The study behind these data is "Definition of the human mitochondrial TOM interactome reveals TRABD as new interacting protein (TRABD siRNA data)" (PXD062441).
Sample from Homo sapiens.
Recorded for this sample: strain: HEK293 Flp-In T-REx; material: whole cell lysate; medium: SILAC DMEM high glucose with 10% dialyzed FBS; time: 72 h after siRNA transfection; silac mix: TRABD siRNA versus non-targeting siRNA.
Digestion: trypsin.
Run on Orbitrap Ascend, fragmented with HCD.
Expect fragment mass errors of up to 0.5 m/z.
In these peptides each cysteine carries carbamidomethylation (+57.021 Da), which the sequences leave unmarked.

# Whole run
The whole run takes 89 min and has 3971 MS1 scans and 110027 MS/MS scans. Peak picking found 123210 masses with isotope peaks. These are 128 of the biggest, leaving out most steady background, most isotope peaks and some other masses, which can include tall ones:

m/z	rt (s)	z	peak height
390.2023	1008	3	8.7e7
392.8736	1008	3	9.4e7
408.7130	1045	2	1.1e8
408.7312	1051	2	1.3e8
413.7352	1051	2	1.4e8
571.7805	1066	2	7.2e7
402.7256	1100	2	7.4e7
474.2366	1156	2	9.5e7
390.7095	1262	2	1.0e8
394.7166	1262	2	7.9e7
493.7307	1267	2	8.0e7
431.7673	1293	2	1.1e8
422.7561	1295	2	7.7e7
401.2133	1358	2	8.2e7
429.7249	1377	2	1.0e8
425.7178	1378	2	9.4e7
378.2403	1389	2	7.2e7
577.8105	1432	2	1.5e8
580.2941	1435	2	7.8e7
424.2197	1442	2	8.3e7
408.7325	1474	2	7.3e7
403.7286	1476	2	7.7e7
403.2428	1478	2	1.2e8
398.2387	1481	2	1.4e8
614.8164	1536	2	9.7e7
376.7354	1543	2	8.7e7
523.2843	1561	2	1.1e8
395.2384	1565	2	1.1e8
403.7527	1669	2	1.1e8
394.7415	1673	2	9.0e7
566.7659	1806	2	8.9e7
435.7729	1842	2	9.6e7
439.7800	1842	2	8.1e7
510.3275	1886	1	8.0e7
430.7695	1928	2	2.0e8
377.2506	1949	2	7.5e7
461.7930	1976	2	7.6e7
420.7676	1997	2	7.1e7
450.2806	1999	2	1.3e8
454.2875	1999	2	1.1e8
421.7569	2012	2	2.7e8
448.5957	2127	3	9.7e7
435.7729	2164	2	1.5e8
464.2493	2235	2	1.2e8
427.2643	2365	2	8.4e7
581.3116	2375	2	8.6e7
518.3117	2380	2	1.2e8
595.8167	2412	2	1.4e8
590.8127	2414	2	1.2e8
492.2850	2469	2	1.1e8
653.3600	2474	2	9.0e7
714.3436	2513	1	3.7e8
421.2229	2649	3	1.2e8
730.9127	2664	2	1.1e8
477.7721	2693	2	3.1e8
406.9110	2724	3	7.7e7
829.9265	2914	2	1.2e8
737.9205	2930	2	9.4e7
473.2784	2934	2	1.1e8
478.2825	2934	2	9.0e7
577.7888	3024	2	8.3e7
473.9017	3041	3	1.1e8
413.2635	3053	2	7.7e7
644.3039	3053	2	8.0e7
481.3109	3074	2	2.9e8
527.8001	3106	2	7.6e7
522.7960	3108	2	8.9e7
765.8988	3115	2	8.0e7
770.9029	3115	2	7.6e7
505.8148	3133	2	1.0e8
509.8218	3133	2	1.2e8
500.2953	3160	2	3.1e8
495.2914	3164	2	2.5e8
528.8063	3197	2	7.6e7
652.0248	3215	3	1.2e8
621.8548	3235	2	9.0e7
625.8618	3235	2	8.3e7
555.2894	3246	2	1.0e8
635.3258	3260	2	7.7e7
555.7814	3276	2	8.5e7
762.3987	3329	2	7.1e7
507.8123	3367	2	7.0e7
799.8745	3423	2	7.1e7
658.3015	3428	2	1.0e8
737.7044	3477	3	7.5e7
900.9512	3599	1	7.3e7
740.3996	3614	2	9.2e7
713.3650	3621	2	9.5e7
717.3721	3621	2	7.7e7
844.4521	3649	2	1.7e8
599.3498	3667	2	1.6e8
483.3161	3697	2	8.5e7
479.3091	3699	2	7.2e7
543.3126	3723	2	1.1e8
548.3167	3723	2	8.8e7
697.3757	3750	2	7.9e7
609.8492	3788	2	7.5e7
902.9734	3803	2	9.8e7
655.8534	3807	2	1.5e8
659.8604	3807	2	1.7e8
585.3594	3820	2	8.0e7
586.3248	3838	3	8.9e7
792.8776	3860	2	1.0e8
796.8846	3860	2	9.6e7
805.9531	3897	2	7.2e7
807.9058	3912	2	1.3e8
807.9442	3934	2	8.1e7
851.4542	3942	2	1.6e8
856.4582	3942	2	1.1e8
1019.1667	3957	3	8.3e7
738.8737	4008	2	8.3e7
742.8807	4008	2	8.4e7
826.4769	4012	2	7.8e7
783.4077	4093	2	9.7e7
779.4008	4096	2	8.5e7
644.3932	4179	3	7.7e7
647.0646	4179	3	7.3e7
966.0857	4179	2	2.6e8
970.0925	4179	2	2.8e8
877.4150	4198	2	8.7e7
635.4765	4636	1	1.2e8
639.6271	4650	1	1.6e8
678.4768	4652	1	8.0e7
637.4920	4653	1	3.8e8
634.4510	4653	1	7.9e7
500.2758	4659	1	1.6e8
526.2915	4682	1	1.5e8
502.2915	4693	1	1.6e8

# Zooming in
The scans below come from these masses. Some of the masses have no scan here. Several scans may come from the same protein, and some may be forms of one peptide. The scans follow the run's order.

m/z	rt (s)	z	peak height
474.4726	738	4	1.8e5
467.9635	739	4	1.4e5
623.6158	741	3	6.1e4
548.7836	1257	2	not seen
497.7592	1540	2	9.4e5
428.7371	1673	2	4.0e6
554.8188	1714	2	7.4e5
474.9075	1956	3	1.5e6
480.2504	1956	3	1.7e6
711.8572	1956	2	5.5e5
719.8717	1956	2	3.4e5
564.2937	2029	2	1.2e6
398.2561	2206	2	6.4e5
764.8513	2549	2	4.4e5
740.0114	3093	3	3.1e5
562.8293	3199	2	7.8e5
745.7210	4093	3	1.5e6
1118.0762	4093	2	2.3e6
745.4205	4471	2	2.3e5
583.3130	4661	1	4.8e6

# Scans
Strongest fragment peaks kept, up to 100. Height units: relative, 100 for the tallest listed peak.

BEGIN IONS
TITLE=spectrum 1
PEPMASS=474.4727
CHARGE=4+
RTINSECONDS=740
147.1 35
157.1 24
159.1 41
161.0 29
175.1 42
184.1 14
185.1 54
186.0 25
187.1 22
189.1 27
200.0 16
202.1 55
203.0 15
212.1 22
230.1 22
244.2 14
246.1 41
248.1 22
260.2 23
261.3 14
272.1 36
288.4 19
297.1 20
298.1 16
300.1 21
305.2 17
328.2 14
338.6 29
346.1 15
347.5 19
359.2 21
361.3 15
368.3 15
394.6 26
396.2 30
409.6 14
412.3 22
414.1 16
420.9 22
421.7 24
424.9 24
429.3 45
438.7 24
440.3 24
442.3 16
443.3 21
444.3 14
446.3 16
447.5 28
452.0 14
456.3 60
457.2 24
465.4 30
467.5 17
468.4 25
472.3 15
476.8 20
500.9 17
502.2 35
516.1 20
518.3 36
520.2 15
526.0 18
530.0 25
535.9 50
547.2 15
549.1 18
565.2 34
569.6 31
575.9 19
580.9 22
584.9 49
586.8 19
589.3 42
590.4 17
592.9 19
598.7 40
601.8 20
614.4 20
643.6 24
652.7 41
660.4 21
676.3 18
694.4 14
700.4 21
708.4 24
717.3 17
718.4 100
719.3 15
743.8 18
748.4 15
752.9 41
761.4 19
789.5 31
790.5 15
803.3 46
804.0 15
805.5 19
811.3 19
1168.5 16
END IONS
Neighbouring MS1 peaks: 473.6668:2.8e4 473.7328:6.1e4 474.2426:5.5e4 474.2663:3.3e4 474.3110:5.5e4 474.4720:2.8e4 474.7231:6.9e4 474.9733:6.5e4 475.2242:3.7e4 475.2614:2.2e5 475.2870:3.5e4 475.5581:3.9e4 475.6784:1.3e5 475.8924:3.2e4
Identified fragments: y1 +R[Label:13C(6)15N(4)] = 185.1 | y2 +D = 300.1 | y3 +E = 429.3 | y4 +K[Label:13C(6)15N(2)] = 565.2 | y5 +E = 694.4 | y9 = 1168.5 | y9 2+ = 584.9 | y10 2+ +K[Label:13C(6)15N(2)] = 652.7 | y11 2+ +E = 717.3 | y12 2+ +A = 752.9 | y12 3+ = 502.2 | y13 2+ +T = 803.3 | y14 3+ +T = 569.6 | y15 3+ +S = 598.7 | b2 +TS = 189.1 | b9 2+ = 472.3 | y5-H2O = 676.3 | b3-H2O = 272.1 | b14-H2O 2+ = 789.5 | a2 = 161.0
Top hit: TSTTAEK[Label:13C(6)15N(2)]TDEEEK[Label:13C(6)15N(2)]EDR[Label:13C(6)15N(4)] - secure
From: ATP-dependent RNA helicase DDX19A (DDX19A, Q9NUU7)

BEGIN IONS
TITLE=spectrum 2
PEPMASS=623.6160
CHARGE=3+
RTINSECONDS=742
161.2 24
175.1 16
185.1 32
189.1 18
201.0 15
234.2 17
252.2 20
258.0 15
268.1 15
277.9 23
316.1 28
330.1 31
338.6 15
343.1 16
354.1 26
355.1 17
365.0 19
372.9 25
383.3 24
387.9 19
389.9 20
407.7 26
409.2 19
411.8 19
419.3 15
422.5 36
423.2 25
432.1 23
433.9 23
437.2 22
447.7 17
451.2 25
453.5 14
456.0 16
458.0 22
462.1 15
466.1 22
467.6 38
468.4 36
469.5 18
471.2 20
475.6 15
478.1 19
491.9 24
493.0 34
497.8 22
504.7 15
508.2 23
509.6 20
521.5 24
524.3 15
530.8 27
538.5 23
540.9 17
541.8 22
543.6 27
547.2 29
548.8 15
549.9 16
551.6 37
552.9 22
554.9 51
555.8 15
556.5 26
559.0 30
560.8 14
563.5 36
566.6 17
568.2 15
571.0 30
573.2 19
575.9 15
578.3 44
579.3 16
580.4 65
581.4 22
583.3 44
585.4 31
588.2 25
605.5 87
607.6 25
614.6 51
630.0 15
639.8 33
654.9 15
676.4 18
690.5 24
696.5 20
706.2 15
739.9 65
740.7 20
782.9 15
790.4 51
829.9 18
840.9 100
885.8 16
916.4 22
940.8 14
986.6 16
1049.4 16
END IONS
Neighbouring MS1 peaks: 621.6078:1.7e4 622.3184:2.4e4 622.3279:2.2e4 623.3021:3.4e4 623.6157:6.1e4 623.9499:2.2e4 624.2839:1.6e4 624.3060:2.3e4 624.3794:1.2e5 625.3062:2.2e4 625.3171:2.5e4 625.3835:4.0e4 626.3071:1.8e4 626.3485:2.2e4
Relative to scan 1, the neutral mass is about 26.04 Da lighter. Shared peaks include scan 1's b2. Moved by the same mass, divided by the ion's charge: scan 1's y10 2+ to 639.8, y12 2+ to 739.9.
Identified fragments: y1 +R = 175.1 | y3 +ED = 419.3 | y4 +K = 547.2 | y5 +E = 676.4 | y8 +DEE = 1049.4 | y9 2+ +T = 575.9 | y10 2+ +K = 639.8 | y12 2+ +AE = 739.9 | y14 2+ +TT = 840.9 | b2 +TS = 189.1 | b5 +TTA = 462.1 | b6-H2O = 573.2 | a2 = 161.2 | y13 2+ or b14 2+ = 790.4
Top hit: TSTTAEKTDEEEKEDR - secure
From: ATP-dependent RNA helicase DDX19A (DDX19A, Q9NUU7)

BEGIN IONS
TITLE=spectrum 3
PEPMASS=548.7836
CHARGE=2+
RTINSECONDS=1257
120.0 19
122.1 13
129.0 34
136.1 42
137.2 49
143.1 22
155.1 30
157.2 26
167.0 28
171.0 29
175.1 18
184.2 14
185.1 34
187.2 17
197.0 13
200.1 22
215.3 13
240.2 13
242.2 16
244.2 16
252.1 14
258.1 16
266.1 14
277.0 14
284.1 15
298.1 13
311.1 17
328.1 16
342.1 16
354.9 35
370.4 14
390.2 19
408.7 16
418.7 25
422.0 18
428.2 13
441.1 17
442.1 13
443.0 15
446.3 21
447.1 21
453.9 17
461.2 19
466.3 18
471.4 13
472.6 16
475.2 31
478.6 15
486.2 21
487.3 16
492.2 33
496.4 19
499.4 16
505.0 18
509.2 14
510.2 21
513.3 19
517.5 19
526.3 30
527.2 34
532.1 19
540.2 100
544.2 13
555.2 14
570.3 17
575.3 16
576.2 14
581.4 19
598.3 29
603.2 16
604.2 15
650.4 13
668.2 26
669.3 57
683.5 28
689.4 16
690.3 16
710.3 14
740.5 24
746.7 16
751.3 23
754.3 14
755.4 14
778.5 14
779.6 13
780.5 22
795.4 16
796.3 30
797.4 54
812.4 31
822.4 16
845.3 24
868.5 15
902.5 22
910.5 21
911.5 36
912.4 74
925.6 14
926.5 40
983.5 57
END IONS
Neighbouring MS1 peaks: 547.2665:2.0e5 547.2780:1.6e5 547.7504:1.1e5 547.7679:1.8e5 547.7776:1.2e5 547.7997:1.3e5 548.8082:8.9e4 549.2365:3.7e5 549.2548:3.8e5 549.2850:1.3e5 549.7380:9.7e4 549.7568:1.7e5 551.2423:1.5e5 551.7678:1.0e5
Identified fragments: y1 +R[Label:13C(6)15N(4)] = 185.1 | y2 +L = 298.1 | y4 +ND = 527.2 | y5 +A = 598.3 | y6 +A = 669.3 | y7 +Q = 797.4 | y8 +E = 926.5 | b2 +VA = 171.0 | b4 +EQ = 428.2 | b6 +AA = 570.3 | b9 +NDL = 912.4 | a2 = 143.1
Top hit: VAEQAANDLR[Label:13C(6)15N(4)] - secure
From: Myosin-14 (MYH14, Q7Z406)

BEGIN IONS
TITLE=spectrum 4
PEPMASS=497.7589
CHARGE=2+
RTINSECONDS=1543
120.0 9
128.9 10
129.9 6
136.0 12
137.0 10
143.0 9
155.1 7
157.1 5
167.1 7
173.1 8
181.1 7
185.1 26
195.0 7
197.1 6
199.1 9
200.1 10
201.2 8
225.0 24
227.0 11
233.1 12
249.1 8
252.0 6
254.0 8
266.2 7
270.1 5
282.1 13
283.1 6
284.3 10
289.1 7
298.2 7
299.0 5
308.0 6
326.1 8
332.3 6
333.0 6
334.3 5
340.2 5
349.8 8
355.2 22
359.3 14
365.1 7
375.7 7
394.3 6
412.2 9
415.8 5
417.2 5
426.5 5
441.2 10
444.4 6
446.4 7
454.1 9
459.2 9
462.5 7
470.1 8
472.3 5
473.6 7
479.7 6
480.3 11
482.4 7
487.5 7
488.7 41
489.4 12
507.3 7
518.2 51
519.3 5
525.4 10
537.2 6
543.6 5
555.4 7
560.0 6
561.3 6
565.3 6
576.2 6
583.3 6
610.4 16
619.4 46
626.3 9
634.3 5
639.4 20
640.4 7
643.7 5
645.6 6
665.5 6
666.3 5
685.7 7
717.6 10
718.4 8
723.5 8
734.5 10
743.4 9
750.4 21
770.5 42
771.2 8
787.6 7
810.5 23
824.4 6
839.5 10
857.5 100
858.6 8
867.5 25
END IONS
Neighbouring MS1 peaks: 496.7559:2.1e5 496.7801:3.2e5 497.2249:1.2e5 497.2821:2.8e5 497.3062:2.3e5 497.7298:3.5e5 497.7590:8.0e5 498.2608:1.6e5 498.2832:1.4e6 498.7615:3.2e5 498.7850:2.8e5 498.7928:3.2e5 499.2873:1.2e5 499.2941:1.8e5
Identified fragments: y1 +R[Label:13C(6)15N(4)] = 185.1 | y3 +LN = 412.2 | y4 +I = 525.4 | y5 +N = 639.4 | y6 +M = 770.5 | y7 +S = 857.5 | b2 +HS = 225.0 | b4 +MN = 470.1 | b5 +I = 583.3 | b7 +LN = 810.5 | y1-H2O = 167.1 | y7-H2O = 839.5 | b5-H2O = 565.3 | a2 = 197.1 | p-H2O 2+ = 488.7 | y5 isotope = 640.4 | y7 isotope = 858.6
Top hit: HSMNILNR[Label:13C(6)15N(4)] - secure
From: ATP-dependent RNA helicase DDX19A (DDX19A, Q9NUU7) (or a close relative)

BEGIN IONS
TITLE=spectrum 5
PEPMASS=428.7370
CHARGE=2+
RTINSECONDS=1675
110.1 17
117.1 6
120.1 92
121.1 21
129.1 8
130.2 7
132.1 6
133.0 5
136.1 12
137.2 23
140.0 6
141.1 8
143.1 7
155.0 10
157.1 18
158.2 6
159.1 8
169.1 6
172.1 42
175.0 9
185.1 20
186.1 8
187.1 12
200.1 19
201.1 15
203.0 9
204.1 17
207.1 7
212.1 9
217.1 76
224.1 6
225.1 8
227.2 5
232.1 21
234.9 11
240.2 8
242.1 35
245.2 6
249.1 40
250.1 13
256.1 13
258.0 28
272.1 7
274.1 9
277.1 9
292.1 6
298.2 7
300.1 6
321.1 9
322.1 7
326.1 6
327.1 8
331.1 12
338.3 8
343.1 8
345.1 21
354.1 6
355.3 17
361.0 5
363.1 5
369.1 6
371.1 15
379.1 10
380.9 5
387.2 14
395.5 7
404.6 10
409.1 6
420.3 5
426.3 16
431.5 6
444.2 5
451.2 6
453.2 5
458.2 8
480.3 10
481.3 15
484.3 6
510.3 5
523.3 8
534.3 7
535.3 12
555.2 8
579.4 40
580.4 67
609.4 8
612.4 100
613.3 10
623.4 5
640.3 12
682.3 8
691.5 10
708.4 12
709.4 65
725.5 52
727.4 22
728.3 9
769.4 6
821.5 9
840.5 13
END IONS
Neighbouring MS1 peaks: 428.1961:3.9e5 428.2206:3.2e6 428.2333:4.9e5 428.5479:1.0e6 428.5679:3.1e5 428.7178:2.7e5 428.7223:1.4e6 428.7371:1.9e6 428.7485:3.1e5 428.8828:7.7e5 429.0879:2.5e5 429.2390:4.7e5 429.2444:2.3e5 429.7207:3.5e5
Identified fragments: y1 +K[Label:13C(6)15N(2)] = 155.0 | y2 +S = 242.1 | y3 +L = 355.3 | y4 +A = 426.3 | y5 +E = 555.2 | y6 +G = 612.4 | y7 +L = 725.5 | b2 +ML = 245.2 | y2-H2O = 224.1 | y2-NH3 = 225.1 | y3-NH3 = 338.3 | y7-NH3 = 708.4 | b2-H2O = 227.2 | b5-H2O = 484.3 | a2 = 217.1 | a3 = 274.1 | y6 isotope = 613.3
Top hit: MLGEALSK[Label:13C(6)15N(2)] - secure
From: Prohibitin-2 (PHB2, Q99623)

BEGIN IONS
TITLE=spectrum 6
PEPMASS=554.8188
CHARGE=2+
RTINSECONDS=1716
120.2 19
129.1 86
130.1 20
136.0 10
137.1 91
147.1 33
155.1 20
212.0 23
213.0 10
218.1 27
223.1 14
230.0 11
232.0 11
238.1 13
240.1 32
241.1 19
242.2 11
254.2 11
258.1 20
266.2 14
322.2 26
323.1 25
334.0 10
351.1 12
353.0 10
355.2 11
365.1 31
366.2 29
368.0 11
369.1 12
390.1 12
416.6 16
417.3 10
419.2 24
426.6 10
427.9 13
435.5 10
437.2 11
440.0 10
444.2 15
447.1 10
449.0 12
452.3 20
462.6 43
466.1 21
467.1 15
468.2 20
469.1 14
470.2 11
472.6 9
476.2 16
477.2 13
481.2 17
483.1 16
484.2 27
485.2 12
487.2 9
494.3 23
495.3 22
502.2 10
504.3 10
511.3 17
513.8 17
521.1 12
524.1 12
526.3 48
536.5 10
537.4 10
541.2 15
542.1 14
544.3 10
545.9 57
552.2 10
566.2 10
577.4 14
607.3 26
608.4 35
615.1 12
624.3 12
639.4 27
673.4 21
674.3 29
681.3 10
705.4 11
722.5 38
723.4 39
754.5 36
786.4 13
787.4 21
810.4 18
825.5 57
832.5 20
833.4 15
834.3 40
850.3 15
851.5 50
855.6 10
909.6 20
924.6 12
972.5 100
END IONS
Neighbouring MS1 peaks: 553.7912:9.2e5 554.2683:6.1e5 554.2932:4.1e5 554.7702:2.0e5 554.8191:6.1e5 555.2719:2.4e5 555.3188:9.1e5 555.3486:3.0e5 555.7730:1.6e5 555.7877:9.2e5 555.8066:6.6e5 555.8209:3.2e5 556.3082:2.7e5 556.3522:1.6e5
Identified fragments: y1 +K[Label:13C(6)15N(2)] = 155.1 | y2 +V = 254.2 | y5 +GNT = 526.3 | y6 +I = 639.4 | y7 +D = 754.5 | y8 +A = 825.5 | y9 +F = 972.5 | b8 = 855.6 | y1-H2O = 137.1 | b2-H2O = 266.2 | b3 or y3 = 355.2 | b4-H2O or y4-NH3 = 452.3 | p-H2O 2+ = 545.9 | immonium F = 120.2
Top hit: K[Label:13C(6)15N(2)]FADIGNTVK[Label:13C(6)15N(2)] - secure
From: Uridine 5'-monophosphate synthase (UMPS, P11172)

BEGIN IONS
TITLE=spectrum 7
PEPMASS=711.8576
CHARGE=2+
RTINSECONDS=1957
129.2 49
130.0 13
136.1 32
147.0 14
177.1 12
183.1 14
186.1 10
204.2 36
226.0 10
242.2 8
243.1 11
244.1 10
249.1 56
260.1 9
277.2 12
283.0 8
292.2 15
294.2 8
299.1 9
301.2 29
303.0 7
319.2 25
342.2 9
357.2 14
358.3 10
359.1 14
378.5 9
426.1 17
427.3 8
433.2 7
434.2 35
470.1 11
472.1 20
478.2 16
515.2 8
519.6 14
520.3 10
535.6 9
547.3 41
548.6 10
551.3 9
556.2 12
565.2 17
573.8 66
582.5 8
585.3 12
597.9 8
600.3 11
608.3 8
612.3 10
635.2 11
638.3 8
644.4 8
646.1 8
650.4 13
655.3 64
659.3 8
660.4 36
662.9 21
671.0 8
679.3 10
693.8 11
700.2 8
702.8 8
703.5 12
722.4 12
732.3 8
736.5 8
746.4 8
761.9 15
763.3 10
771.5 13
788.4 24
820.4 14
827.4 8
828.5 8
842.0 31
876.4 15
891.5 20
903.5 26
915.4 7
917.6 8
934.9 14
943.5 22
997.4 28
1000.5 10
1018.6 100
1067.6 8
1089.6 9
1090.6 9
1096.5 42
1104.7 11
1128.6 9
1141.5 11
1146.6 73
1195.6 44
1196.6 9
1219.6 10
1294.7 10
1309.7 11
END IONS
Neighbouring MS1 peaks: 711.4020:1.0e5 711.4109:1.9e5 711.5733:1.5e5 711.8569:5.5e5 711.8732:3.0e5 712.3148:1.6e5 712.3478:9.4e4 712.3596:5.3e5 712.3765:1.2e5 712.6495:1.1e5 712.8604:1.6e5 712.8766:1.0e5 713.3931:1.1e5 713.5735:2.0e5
Identified fragments: y1 +K = 147.0 | y2 +G = 204.2 | y3 +D = 319.2 | y4 +D = 434.2 | y5 +L = 547.3 | y6 +L = 660.4 | y7 +Q = 788.4 | y8 +D = 903.5 | y9 +D = 1018.6 | y10 +K = 1146.6 | y10 2+ = 573.8 | y11 +Y = 1309.7 | y11 2+ = 655.3 | b2 +LY = 277.2 | b4 +KD = 520.3 | b5 +D = 635.2 | b6 +Q = 763.3 | b7 +L = 876.4 | b9 +LD = 1104.7 | b10 +D = 1219.6 | y1-H2O = 129.2 | y3-H2O = 301.2 | y7-NH3 = 771.5 | y9-H2O = 1000.5 | y10-H2O = 1128.6 | b6-NH3 = 746.4 | a2 = 249.1 | p-H2O 2+ = 702.8 | immonium Y = 136.1
Top hit: LYKDDQLLDDGK - secure
From: Elongin-B (ELOB, Q15370)

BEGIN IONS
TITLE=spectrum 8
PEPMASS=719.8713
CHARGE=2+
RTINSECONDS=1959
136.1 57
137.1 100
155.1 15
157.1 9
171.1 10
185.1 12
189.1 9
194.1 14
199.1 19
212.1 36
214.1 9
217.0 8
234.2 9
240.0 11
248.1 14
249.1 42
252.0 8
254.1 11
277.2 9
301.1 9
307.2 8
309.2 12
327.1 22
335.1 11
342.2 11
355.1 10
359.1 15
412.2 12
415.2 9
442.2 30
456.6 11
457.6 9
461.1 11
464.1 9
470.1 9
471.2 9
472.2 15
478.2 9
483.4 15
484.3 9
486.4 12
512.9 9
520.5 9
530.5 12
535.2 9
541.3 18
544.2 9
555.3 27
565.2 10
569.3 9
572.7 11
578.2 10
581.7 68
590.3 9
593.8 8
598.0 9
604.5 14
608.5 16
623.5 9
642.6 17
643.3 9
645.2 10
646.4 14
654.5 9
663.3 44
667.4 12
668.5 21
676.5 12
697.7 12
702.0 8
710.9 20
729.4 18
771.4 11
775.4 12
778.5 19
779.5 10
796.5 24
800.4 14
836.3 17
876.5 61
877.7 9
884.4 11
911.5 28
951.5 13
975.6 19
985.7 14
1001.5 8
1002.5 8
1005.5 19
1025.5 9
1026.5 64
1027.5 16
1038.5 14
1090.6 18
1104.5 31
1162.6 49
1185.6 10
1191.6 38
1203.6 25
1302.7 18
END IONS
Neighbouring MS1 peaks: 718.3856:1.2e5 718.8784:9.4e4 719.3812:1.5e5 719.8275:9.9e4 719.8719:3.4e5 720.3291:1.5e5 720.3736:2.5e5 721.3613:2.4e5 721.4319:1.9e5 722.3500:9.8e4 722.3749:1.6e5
Against scan 7, this peptide measures about 16.03 Da heavier. Shared peaks include that scan's b2. Shifted by that mass, divided by the ion's charge: scan 7's y10 to 1162.6, y10 2+ to 581.7, y11 2+ to 663.3.
Identified fragments: y1 +K[Label:13C(6)15N(2)] = 155.1 | y2 +G = 212.1 | y3 +D = 327.1 | y4 +D = 442.2 | y5 +L = 555.3 | y6 +L = 668.5 | y7 +Q = 796.5 | y8 +D = 911.5 | y9 +D = 1026.5 | y10 +K[Label:13C(6)15N(2)] = 1162.6 | y10 2+ = 581.7 | y11 2+ +Y = 663.3 | b2 +LY = 277.2 | b5 +K[Label:13C(6)15N(2)]DD = 643.3 | b6 +Q = 771.4 | b7 +L = 884.4 | y1-H2O = 137.1 | y2-H2O = 194.1 | y3-H2O = 309.2 | a2 = 249.1 | p-H2O 2+ = 710.9 | immonium Y = 136.1 | y9 isotope = 1027.5
Top hit: LYK[Label:13C(6)15N(2)]DDQLLDDGK[Label:13C(6)15N(2)] - secure
From: Elongin-B (ELOB, Q15370)

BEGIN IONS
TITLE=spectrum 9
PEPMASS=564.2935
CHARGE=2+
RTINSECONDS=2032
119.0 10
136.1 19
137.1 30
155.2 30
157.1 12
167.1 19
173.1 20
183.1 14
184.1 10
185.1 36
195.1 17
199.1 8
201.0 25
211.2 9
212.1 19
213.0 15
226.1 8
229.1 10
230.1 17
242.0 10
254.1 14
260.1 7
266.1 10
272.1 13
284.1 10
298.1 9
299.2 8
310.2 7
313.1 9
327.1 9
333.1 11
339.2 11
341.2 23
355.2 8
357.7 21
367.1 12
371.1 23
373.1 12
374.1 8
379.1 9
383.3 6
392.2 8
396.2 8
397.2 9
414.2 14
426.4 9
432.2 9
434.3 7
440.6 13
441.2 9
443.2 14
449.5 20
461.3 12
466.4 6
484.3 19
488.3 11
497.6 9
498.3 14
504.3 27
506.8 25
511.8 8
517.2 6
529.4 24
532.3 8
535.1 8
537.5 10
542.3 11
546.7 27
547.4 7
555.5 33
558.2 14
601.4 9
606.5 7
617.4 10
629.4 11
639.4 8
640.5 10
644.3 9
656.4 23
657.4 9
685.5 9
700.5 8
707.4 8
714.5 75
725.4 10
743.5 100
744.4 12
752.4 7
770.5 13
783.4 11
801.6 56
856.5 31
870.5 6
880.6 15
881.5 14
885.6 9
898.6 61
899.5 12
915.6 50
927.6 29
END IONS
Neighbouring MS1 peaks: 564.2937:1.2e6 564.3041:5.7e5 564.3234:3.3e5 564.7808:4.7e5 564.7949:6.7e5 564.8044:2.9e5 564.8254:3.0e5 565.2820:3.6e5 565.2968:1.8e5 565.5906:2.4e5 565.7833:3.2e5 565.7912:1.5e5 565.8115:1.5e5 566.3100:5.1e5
Identified fragments: y1 +K[Label:13C(6)15N(2)] = 155.2 | y2 +V = 254.1 | y3 +S = 341.2 | y4 +Y = 504.3 | y5 +L = 617.4 | y6 +P = 714.5 | y7 +S = 801.6 | y8 +N = 915.6 | y9 2+ +P = 506.8 | b3 +DPN = 327.1 | b4 +S = 414.2 | y7-H2O 2+ = 392.2 | b2-H2O = 195.1 | b3-NH3 = 310.2 | b4-H2O = 396.2 | b4-NH3 = 397.2 | b8-H2O = 856.5 | a2 = 185.1 | p-H2O 2+ = 555.5 | immonium Y = 136.1
Top hit: DPNSPLYSVK[Label:13C(6)15N(2)] - secure
From: ATP-dependent RNA helicase DDX19A (DDX19A, Q9NUU7) (or a close relative)

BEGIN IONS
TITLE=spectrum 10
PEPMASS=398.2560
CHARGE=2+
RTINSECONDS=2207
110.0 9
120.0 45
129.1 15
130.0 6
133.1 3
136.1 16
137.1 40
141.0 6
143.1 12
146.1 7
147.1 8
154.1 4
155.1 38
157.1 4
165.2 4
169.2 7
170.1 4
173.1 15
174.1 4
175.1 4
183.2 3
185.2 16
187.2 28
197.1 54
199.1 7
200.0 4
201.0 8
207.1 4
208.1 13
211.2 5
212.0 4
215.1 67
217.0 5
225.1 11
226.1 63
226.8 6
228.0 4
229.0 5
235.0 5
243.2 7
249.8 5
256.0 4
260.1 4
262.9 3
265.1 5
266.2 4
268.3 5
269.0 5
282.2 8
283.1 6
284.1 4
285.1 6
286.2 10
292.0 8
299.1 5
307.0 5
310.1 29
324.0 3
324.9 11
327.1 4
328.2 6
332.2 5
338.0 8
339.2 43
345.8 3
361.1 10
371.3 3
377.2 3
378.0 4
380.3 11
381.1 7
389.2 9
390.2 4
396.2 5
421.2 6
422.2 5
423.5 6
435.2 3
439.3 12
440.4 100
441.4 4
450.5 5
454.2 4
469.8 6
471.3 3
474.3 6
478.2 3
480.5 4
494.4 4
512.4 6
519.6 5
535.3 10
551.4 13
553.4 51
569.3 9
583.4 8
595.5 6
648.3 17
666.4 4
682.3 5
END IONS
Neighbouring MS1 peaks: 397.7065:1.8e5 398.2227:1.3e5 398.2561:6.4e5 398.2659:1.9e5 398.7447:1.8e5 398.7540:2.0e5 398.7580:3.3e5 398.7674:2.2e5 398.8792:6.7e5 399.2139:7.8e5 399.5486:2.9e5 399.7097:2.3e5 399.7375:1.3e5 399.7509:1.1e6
Identified fragments: y1 +K[Label:13C(6)15N(2)] = 155.1 | y2 +A = 226.1 | y3 +L = 339.2 | y4 +T = 440.4 | y5 +I = 553.4 | b2 +EL = 243.2 | y1-H2O = 137.1 | y2-H2O = 208.1 | y5-H2O = 535.3 | b2-H2O = 225.1 | b4-H2O = 439.3 | a2 = 215.1 | a3 = 328.2 | p-H2O 2+ = 389.2 | y4 isotope = 441.4
Top hit: ELITLAK[Label:13C(6)15N(2)] - secure
From: Uridine 5'-monophosphate synthase (UMPS, P11172)

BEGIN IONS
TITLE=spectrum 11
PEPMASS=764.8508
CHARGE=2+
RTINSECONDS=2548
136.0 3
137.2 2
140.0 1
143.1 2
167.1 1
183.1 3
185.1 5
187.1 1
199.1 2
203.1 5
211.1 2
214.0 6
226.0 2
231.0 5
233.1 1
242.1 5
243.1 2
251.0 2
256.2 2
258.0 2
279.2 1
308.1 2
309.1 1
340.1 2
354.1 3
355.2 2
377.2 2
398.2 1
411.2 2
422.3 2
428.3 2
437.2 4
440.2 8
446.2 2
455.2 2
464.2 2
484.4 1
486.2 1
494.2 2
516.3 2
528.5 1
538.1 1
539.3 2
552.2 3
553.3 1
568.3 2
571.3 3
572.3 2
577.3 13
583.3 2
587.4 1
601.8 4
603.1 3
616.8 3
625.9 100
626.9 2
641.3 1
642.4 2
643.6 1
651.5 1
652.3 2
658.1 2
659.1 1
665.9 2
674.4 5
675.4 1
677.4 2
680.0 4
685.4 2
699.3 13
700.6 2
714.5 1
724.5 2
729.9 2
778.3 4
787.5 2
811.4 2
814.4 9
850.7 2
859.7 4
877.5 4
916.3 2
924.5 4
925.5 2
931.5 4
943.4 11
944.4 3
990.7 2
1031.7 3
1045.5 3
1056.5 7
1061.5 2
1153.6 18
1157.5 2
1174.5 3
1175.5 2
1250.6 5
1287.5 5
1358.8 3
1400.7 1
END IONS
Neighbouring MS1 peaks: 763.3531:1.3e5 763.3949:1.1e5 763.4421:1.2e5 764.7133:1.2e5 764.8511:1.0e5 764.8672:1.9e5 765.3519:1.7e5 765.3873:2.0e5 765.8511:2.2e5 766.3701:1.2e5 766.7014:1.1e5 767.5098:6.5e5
Identified fragments: y1 +R[Label:13C(6)15N(4)] = 185.1 | y4 +PSA = 440.2 | y5 +M = 571.3 | y6 +A = 642.4 | y7 +G = 699.3 | y8 +D = 814.4 | y9 +E = 943.4 | y10 +L = 1056.5 | y11 +P = 1153.6 | y11 2+ = 577.3 | y12 +P = 1250.6 | y12 2+ = 625.9 | b4-H2O = 455.2 | a10 = 1061.5 | y9 isotope = 944.4
Top hit: YDPPLEDGAMPSAR[Label:13C(6)15N(4)] - secure
From: F-actin-capping protein subunit beta (CAPZB, P47756)

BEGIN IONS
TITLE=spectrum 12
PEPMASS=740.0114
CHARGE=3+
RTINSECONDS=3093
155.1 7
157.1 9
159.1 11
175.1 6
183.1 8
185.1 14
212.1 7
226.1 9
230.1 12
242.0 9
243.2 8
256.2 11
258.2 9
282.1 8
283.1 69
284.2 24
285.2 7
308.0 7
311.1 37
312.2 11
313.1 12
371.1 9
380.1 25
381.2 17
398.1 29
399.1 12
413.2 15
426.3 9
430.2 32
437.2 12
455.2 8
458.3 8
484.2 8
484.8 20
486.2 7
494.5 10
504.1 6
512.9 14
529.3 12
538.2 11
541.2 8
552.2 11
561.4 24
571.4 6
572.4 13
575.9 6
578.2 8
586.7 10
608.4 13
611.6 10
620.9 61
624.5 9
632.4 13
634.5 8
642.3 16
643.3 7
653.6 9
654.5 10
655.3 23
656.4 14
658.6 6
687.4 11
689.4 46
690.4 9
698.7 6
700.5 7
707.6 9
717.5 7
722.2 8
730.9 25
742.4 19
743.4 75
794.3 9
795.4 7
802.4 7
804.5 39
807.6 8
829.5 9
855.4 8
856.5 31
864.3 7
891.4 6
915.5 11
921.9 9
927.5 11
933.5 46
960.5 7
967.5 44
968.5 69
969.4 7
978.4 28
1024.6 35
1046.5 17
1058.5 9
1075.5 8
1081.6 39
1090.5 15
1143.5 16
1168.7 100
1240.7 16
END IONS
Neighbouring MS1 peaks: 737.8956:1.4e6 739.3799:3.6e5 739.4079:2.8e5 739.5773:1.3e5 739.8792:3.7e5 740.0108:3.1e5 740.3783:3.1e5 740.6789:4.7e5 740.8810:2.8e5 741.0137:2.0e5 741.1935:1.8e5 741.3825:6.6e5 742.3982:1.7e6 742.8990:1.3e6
Identified fragments: y1 +R = 175.1 | y4 +PSA = 430.2 | y5 +M = 561.4 | y6 +A = 632.4 | y7 +G = 689.4 | y8 +D = 804.5 | y9 +E = 933.5 | y10 +L = 1046.5 | y11 +P = 1143.5 | y12 +P = 1240.7 | y12 2+ = 620.9 | b2 +SP = 185.1 | b3 +W = 371.1 | b4 +S = 458.3 | b6 +NK = 700.5 | b8 +YD = 978.4 | b9 +P = 1075.5 | b15 2+ = 829.5 | b8-H2O = 960.5 | b9-NH3 = 1058.5 | b11-H2O 2+ = 634.5 | b5 or y11 2+ = 572.4 | y9-H2O or y17-H2O 2+ = 915.5 | immonium W = 159.1 | y7 isotope = 690.4
Top hit: SPWSNKYDPPLEDGAMPSAR - secure
From: F-actin-capping protein subunit beta (CAPZB, P47756)

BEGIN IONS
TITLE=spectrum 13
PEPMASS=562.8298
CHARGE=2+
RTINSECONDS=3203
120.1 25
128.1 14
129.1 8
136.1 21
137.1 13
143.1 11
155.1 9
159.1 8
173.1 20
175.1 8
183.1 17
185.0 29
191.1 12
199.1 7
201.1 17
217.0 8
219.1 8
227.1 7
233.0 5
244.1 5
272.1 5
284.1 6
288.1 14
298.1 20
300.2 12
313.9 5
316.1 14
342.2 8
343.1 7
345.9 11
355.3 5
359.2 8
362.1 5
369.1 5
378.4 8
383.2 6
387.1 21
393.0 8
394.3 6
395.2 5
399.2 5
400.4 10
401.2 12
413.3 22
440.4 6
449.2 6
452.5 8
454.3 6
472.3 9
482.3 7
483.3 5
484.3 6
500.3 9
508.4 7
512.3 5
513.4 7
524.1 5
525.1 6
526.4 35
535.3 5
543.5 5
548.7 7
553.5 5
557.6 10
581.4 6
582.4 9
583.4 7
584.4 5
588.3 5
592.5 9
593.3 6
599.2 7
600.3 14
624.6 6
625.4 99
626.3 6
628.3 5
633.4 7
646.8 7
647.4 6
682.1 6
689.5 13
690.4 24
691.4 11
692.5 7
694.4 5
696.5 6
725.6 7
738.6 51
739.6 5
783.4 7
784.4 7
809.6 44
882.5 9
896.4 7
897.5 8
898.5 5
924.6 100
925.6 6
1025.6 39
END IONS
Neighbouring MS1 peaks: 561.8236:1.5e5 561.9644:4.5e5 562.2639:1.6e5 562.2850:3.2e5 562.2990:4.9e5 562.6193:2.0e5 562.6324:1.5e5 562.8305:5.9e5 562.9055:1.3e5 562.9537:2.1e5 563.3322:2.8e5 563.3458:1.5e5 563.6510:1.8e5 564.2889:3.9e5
Identified fragments: y1 +R[Label:13C(6)15N(4)] = 185.0 | y2 +D = 300.2 | y3 +L = 413.3 | y4 +L = 526.4 | y5 +V = 625.4 | y6 +I = 738.6 | y7 +A = 809.6 | y8 +D = 924.6 | y9 +T = 1025.6 | b2 +VT = 201.1 | b3 +D = 316.1 | b4 +A = 387.1 | b5 +I = 500.3 | y4-H2O = 508.4 | b2-H2O = 183.1 | b3-H2O = 298.1 | b4-H2O = 369.1 | b5-H2O = 482.3 | b6-H2O = 581.4 | b7-H2O = 694.4 | a2 = 173.1 | a3 = 288.1 | a4 = 359.2 | a5 = 472.3 | y5 isotope = 626.3 | y6 isotope = 739.6 | y8 isotope = 925.6
Top hit: VTDAIVLLDR[Label:13C(6)15N(4)] - secure
From: Uridine 5'-monophosphate synthase (UMPS, P11172)

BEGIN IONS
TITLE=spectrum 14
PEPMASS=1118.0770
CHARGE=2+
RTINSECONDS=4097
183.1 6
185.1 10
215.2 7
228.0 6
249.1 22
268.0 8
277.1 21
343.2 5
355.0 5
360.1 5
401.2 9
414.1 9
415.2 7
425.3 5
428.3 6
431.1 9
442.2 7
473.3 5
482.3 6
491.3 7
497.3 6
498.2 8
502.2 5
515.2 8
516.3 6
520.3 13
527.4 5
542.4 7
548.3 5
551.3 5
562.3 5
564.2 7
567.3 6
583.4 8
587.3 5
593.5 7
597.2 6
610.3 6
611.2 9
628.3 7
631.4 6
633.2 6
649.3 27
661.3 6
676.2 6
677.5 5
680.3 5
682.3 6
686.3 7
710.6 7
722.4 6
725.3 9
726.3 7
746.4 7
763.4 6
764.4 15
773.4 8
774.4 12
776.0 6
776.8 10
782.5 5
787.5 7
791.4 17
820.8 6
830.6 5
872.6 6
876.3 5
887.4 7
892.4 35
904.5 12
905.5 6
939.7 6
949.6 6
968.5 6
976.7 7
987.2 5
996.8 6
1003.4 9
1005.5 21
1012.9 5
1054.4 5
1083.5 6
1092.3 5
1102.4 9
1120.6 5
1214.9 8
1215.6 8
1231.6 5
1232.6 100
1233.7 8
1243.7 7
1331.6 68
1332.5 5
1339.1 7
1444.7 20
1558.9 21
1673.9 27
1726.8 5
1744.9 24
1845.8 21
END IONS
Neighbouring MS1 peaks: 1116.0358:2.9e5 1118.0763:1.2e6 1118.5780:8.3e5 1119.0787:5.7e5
Identified fragments: y1 +R[Label:13C(6)15N(4)] = 185.1 | y4 +SFT = 520.3 | y5 +E = 649.3 | y6 +D = 764.4 | y7 +Q = 892.4 | y8 +L = 1005.5 | y10 +LN = 1232.6 | y11 +V = 1331.6 | y12 +L = 1444.7 | y13 +N = 1558.9 | y14 +D = 1673.9 | y15 +A = 1744.9 | y16 +T = 1845.8 | b2 +IY = 277.1 | b4 +LT = 491.3 | b5 +A = 562.3 | b7 +DN = 791.4 | b8 +L = 904.5 | b9 +V = 1003.4 | y4-H2O = 502.2 | y5-H2O = 631.4 | y6-H2O = 746.4 | y10-NH3 = 1215.6 | b4-H2O = 473.3 | b7-H2O = 773.4 | b7-NH3 = 774.4 | b8-NH3 = 887.4 | a2 = 249.1 | a7 = 763.4 | b8 isotope = 905.5 | y10 isotope = 1233.7 | y11 isotope = 1332.5
Top hit: IYLTADNLVLNLQDESFTR[Label:13C(6)15N(4)] - secure
From: Prohibitin-2 (PHB2, Q99623)

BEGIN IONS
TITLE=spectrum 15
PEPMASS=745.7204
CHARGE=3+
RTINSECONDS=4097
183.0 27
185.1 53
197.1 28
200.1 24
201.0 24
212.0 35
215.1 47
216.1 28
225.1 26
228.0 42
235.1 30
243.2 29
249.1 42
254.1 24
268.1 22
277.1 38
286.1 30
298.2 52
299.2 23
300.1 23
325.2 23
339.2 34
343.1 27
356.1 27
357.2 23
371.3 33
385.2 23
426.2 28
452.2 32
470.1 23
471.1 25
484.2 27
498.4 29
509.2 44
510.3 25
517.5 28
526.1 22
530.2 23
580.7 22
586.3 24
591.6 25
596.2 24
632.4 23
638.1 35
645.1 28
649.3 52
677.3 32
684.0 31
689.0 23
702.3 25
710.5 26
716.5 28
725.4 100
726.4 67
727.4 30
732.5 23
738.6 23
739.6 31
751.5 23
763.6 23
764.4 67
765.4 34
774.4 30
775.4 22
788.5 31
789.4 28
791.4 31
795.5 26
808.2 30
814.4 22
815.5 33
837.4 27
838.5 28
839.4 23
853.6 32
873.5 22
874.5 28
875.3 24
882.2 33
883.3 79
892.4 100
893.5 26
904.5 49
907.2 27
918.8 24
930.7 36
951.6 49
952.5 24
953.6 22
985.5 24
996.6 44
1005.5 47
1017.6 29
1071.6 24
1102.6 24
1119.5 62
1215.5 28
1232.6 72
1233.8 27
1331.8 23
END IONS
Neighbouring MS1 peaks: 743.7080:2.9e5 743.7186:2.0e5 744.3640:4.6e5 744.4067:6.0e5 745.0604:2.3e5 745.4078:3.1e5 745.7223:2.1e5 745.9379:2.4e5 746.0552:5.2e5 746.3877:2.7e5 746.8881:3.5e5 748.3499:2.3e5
The same neutral mass as scan 14, in a different charge state and at about the same time. The peaks in common include scan 14's b8, y1, y5, y6, y7, y8, y10 and y11.
Identified fragments: y1 +R[Label:13C(6)15N(4)] = 185.1 | y2 +T = 286.1 | y5 +ESF = 649.3 | y5 2+ = 325.2 | y6 +D = 764.4 | y7 +Q = 892.4 | y8 +L = 1005.5 | y9 +N = 1119.5 | y10 +L = 1232.6 | y11 +V = 1331.8 | y14 2+ +DNL = 837.4 | b2 +IY = 277.1 | b6 = 677.3 | b7 +N = 791.4 | b8 +L = 904.5 | y2-H2O = 268.1 | b7-NH3 = 774.4 | b9-H2O = 985.5 | a2 = 249.1 | y6 isotope = 765.4 | y7 isotope = 893.5
Top hit: IYLTADNLVLNLQDESFTR[Label:13C(6)15N(4)] - secure
From: Prohibitin-2 (PHB2, Q99623)

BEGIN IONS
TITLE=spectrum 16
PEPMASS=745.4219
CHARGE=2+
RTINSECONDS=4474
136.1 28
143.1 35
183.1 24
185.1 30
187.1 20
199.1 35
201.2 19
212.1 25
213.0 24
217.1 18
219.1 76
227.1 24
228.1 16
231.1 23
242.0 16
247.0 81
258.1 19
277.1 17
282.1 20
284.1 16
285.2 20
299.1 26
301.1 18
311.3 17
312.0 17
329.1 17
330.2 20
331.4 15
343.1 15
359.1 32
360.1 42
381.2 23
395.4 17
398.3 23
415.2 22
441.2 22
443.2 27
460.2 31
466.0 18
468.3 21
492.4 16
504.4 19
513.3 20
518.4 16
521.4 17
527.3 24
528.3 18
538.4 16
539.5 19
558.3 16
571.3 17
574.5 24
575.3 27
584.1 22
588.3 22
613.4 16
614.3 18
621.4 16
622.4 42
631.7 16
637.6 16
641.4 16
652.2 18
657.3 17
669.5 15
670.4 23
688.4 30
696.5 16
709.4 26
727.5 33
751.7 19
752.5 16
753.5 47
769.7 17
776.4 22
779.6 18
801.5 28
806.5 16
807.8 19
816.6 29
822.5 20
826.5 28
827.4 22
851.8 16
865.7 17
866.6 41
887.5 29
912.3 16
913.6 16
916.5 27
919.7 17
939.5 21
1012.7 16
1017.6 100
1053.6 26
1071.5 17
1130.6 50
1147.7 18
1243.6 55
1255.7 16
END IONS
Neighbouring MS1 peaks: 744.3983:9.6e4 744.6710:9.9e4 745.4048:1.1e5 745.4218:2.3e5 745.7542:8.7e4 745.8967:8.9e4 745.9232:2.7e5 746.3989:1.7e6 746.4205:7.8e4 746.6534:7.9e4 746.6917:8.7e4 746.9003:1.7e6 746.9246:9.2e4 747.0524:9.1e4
Identified fragments: y2 +GK[Label:13C(6)15N(2)] = 212.1 | y3 +F = 359.1 | y4 +T = 460.2 | y5 +D = 575.3 | y6 +L = 688.4 | y7 +I = 801.5 | y8 +D = 916.5 | y9 +T = 1017.6 | y10 +I = 1130.6 | y11 +L = 1243.6 | y11 2+ = 622.4 | b2 +FV = 247.0 | b3 +L = 360.1 | b5 +IT = 574.5 | a2 = 219.1
Top hit: FVLITDILDTFGK[Label:13C(6)15N(2)] - secure
From: VPS35 endosomal protein-sorting factor-like (VPS35L, Q7Z3J2)

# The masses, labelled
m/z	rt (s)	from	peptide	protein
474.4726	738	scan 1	TSTTAEK[Label:13C(6)15N(2)]TDEEEK[Label:13C(6)15N(2)]EDR[Label:13C(6)15N(4)]	DDX19A
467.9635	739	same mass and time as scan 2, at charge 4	TSTTAEKTDEEEKEDR	DDX19A
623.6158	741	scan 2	TSTTAEKTDEEEKEDR	DDX19A
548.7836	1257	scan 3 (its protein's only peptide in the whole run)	VAEQAANDLR[Label:13C(6)15N(4)]	MYH14 (rests on one peptide)
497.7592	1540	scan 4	HSMNILNR[Label:13C(6)15N(4)]	DDX19A (or a close relative)
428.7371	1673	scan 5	MLGEALSK[Label:13C(6)15N(2)]	PHB2
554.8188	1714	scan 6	K[Label:13C(6)15N(2)]FADIGNTVK[Label:13C(6)15N(2)]	UMPS
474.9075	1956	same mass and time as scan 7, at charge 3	LYKDDQLLDDGK	ELOB
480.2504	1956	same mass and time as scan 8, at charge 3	LYK[Label:13C(6)15N(2)]DDQLLDDGK[Label:13C(6)15N(2)]	ELOB
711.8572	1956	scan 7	LYKDDQLLDDGK	ELOB
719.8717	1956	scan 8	LYK[Label:13C(6)15N(2)]DDQLLDDGK[Label:13C(6)15N(2)]	ELOB
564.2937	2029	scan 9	DPNSPLYSVK[Label:13C(6)15N(2)]	DDX19A (or a close relative)
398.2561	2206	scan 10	ELITLAK[Label:13C(6)15N(2)]	UMPS
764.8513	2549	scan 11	YDPPLEDGAMPSAR[Label:13C(6)15N(4)]	CAPZB
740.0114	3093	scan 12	SPWSNKYDPPLEDGAMPSAR	CAPZB
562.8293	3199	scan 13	VTDAIVLLDR[Label:13C(6)15N(4)]	UMPS
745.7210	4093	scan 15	IYLTADNLVLNLQDESFTR[Label:13C(6)15N(4)]	PHB2
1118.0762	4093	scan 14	IYLTADNLVLNLQDESFTR[Label:13C(6)15N(4)]	PHB2
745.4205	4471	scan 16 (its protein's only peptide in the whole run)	FVLITDILDTFGK[Label:13C(6)15N(2)]	VPS35L (rests on one peptide)
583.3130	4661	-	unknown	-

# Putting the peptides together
- Scans 1, 2, 4 and 9: 3 peptides of ATP-dependent RNA helicase DDX19A (DDX19A, Q9NUU7). These scans cover residues 40-55, 82-91 and 446-453 of its 478 residues. 2 of the peptides could also come from a close relative.
- Scans 5, 14 and 15: 2 peptides of Prohibitin-2 (PHB2, Q99623). These scans cover residues 237-244 and 271-289 of its 299 residues.
- Scans 6, 10 and 13: 3 peptides of Uridine 5'-monophosphate synthase (UMPS, P11172). These scans cover residues 146-155, 297-303 and 314-323 of its 480 residues.
- Scans 11 and 12: 2 peptides of F-actin-capping protein subunit beta (CAPZB, P47756). These scans cover residues 73-92 of its 272 residues.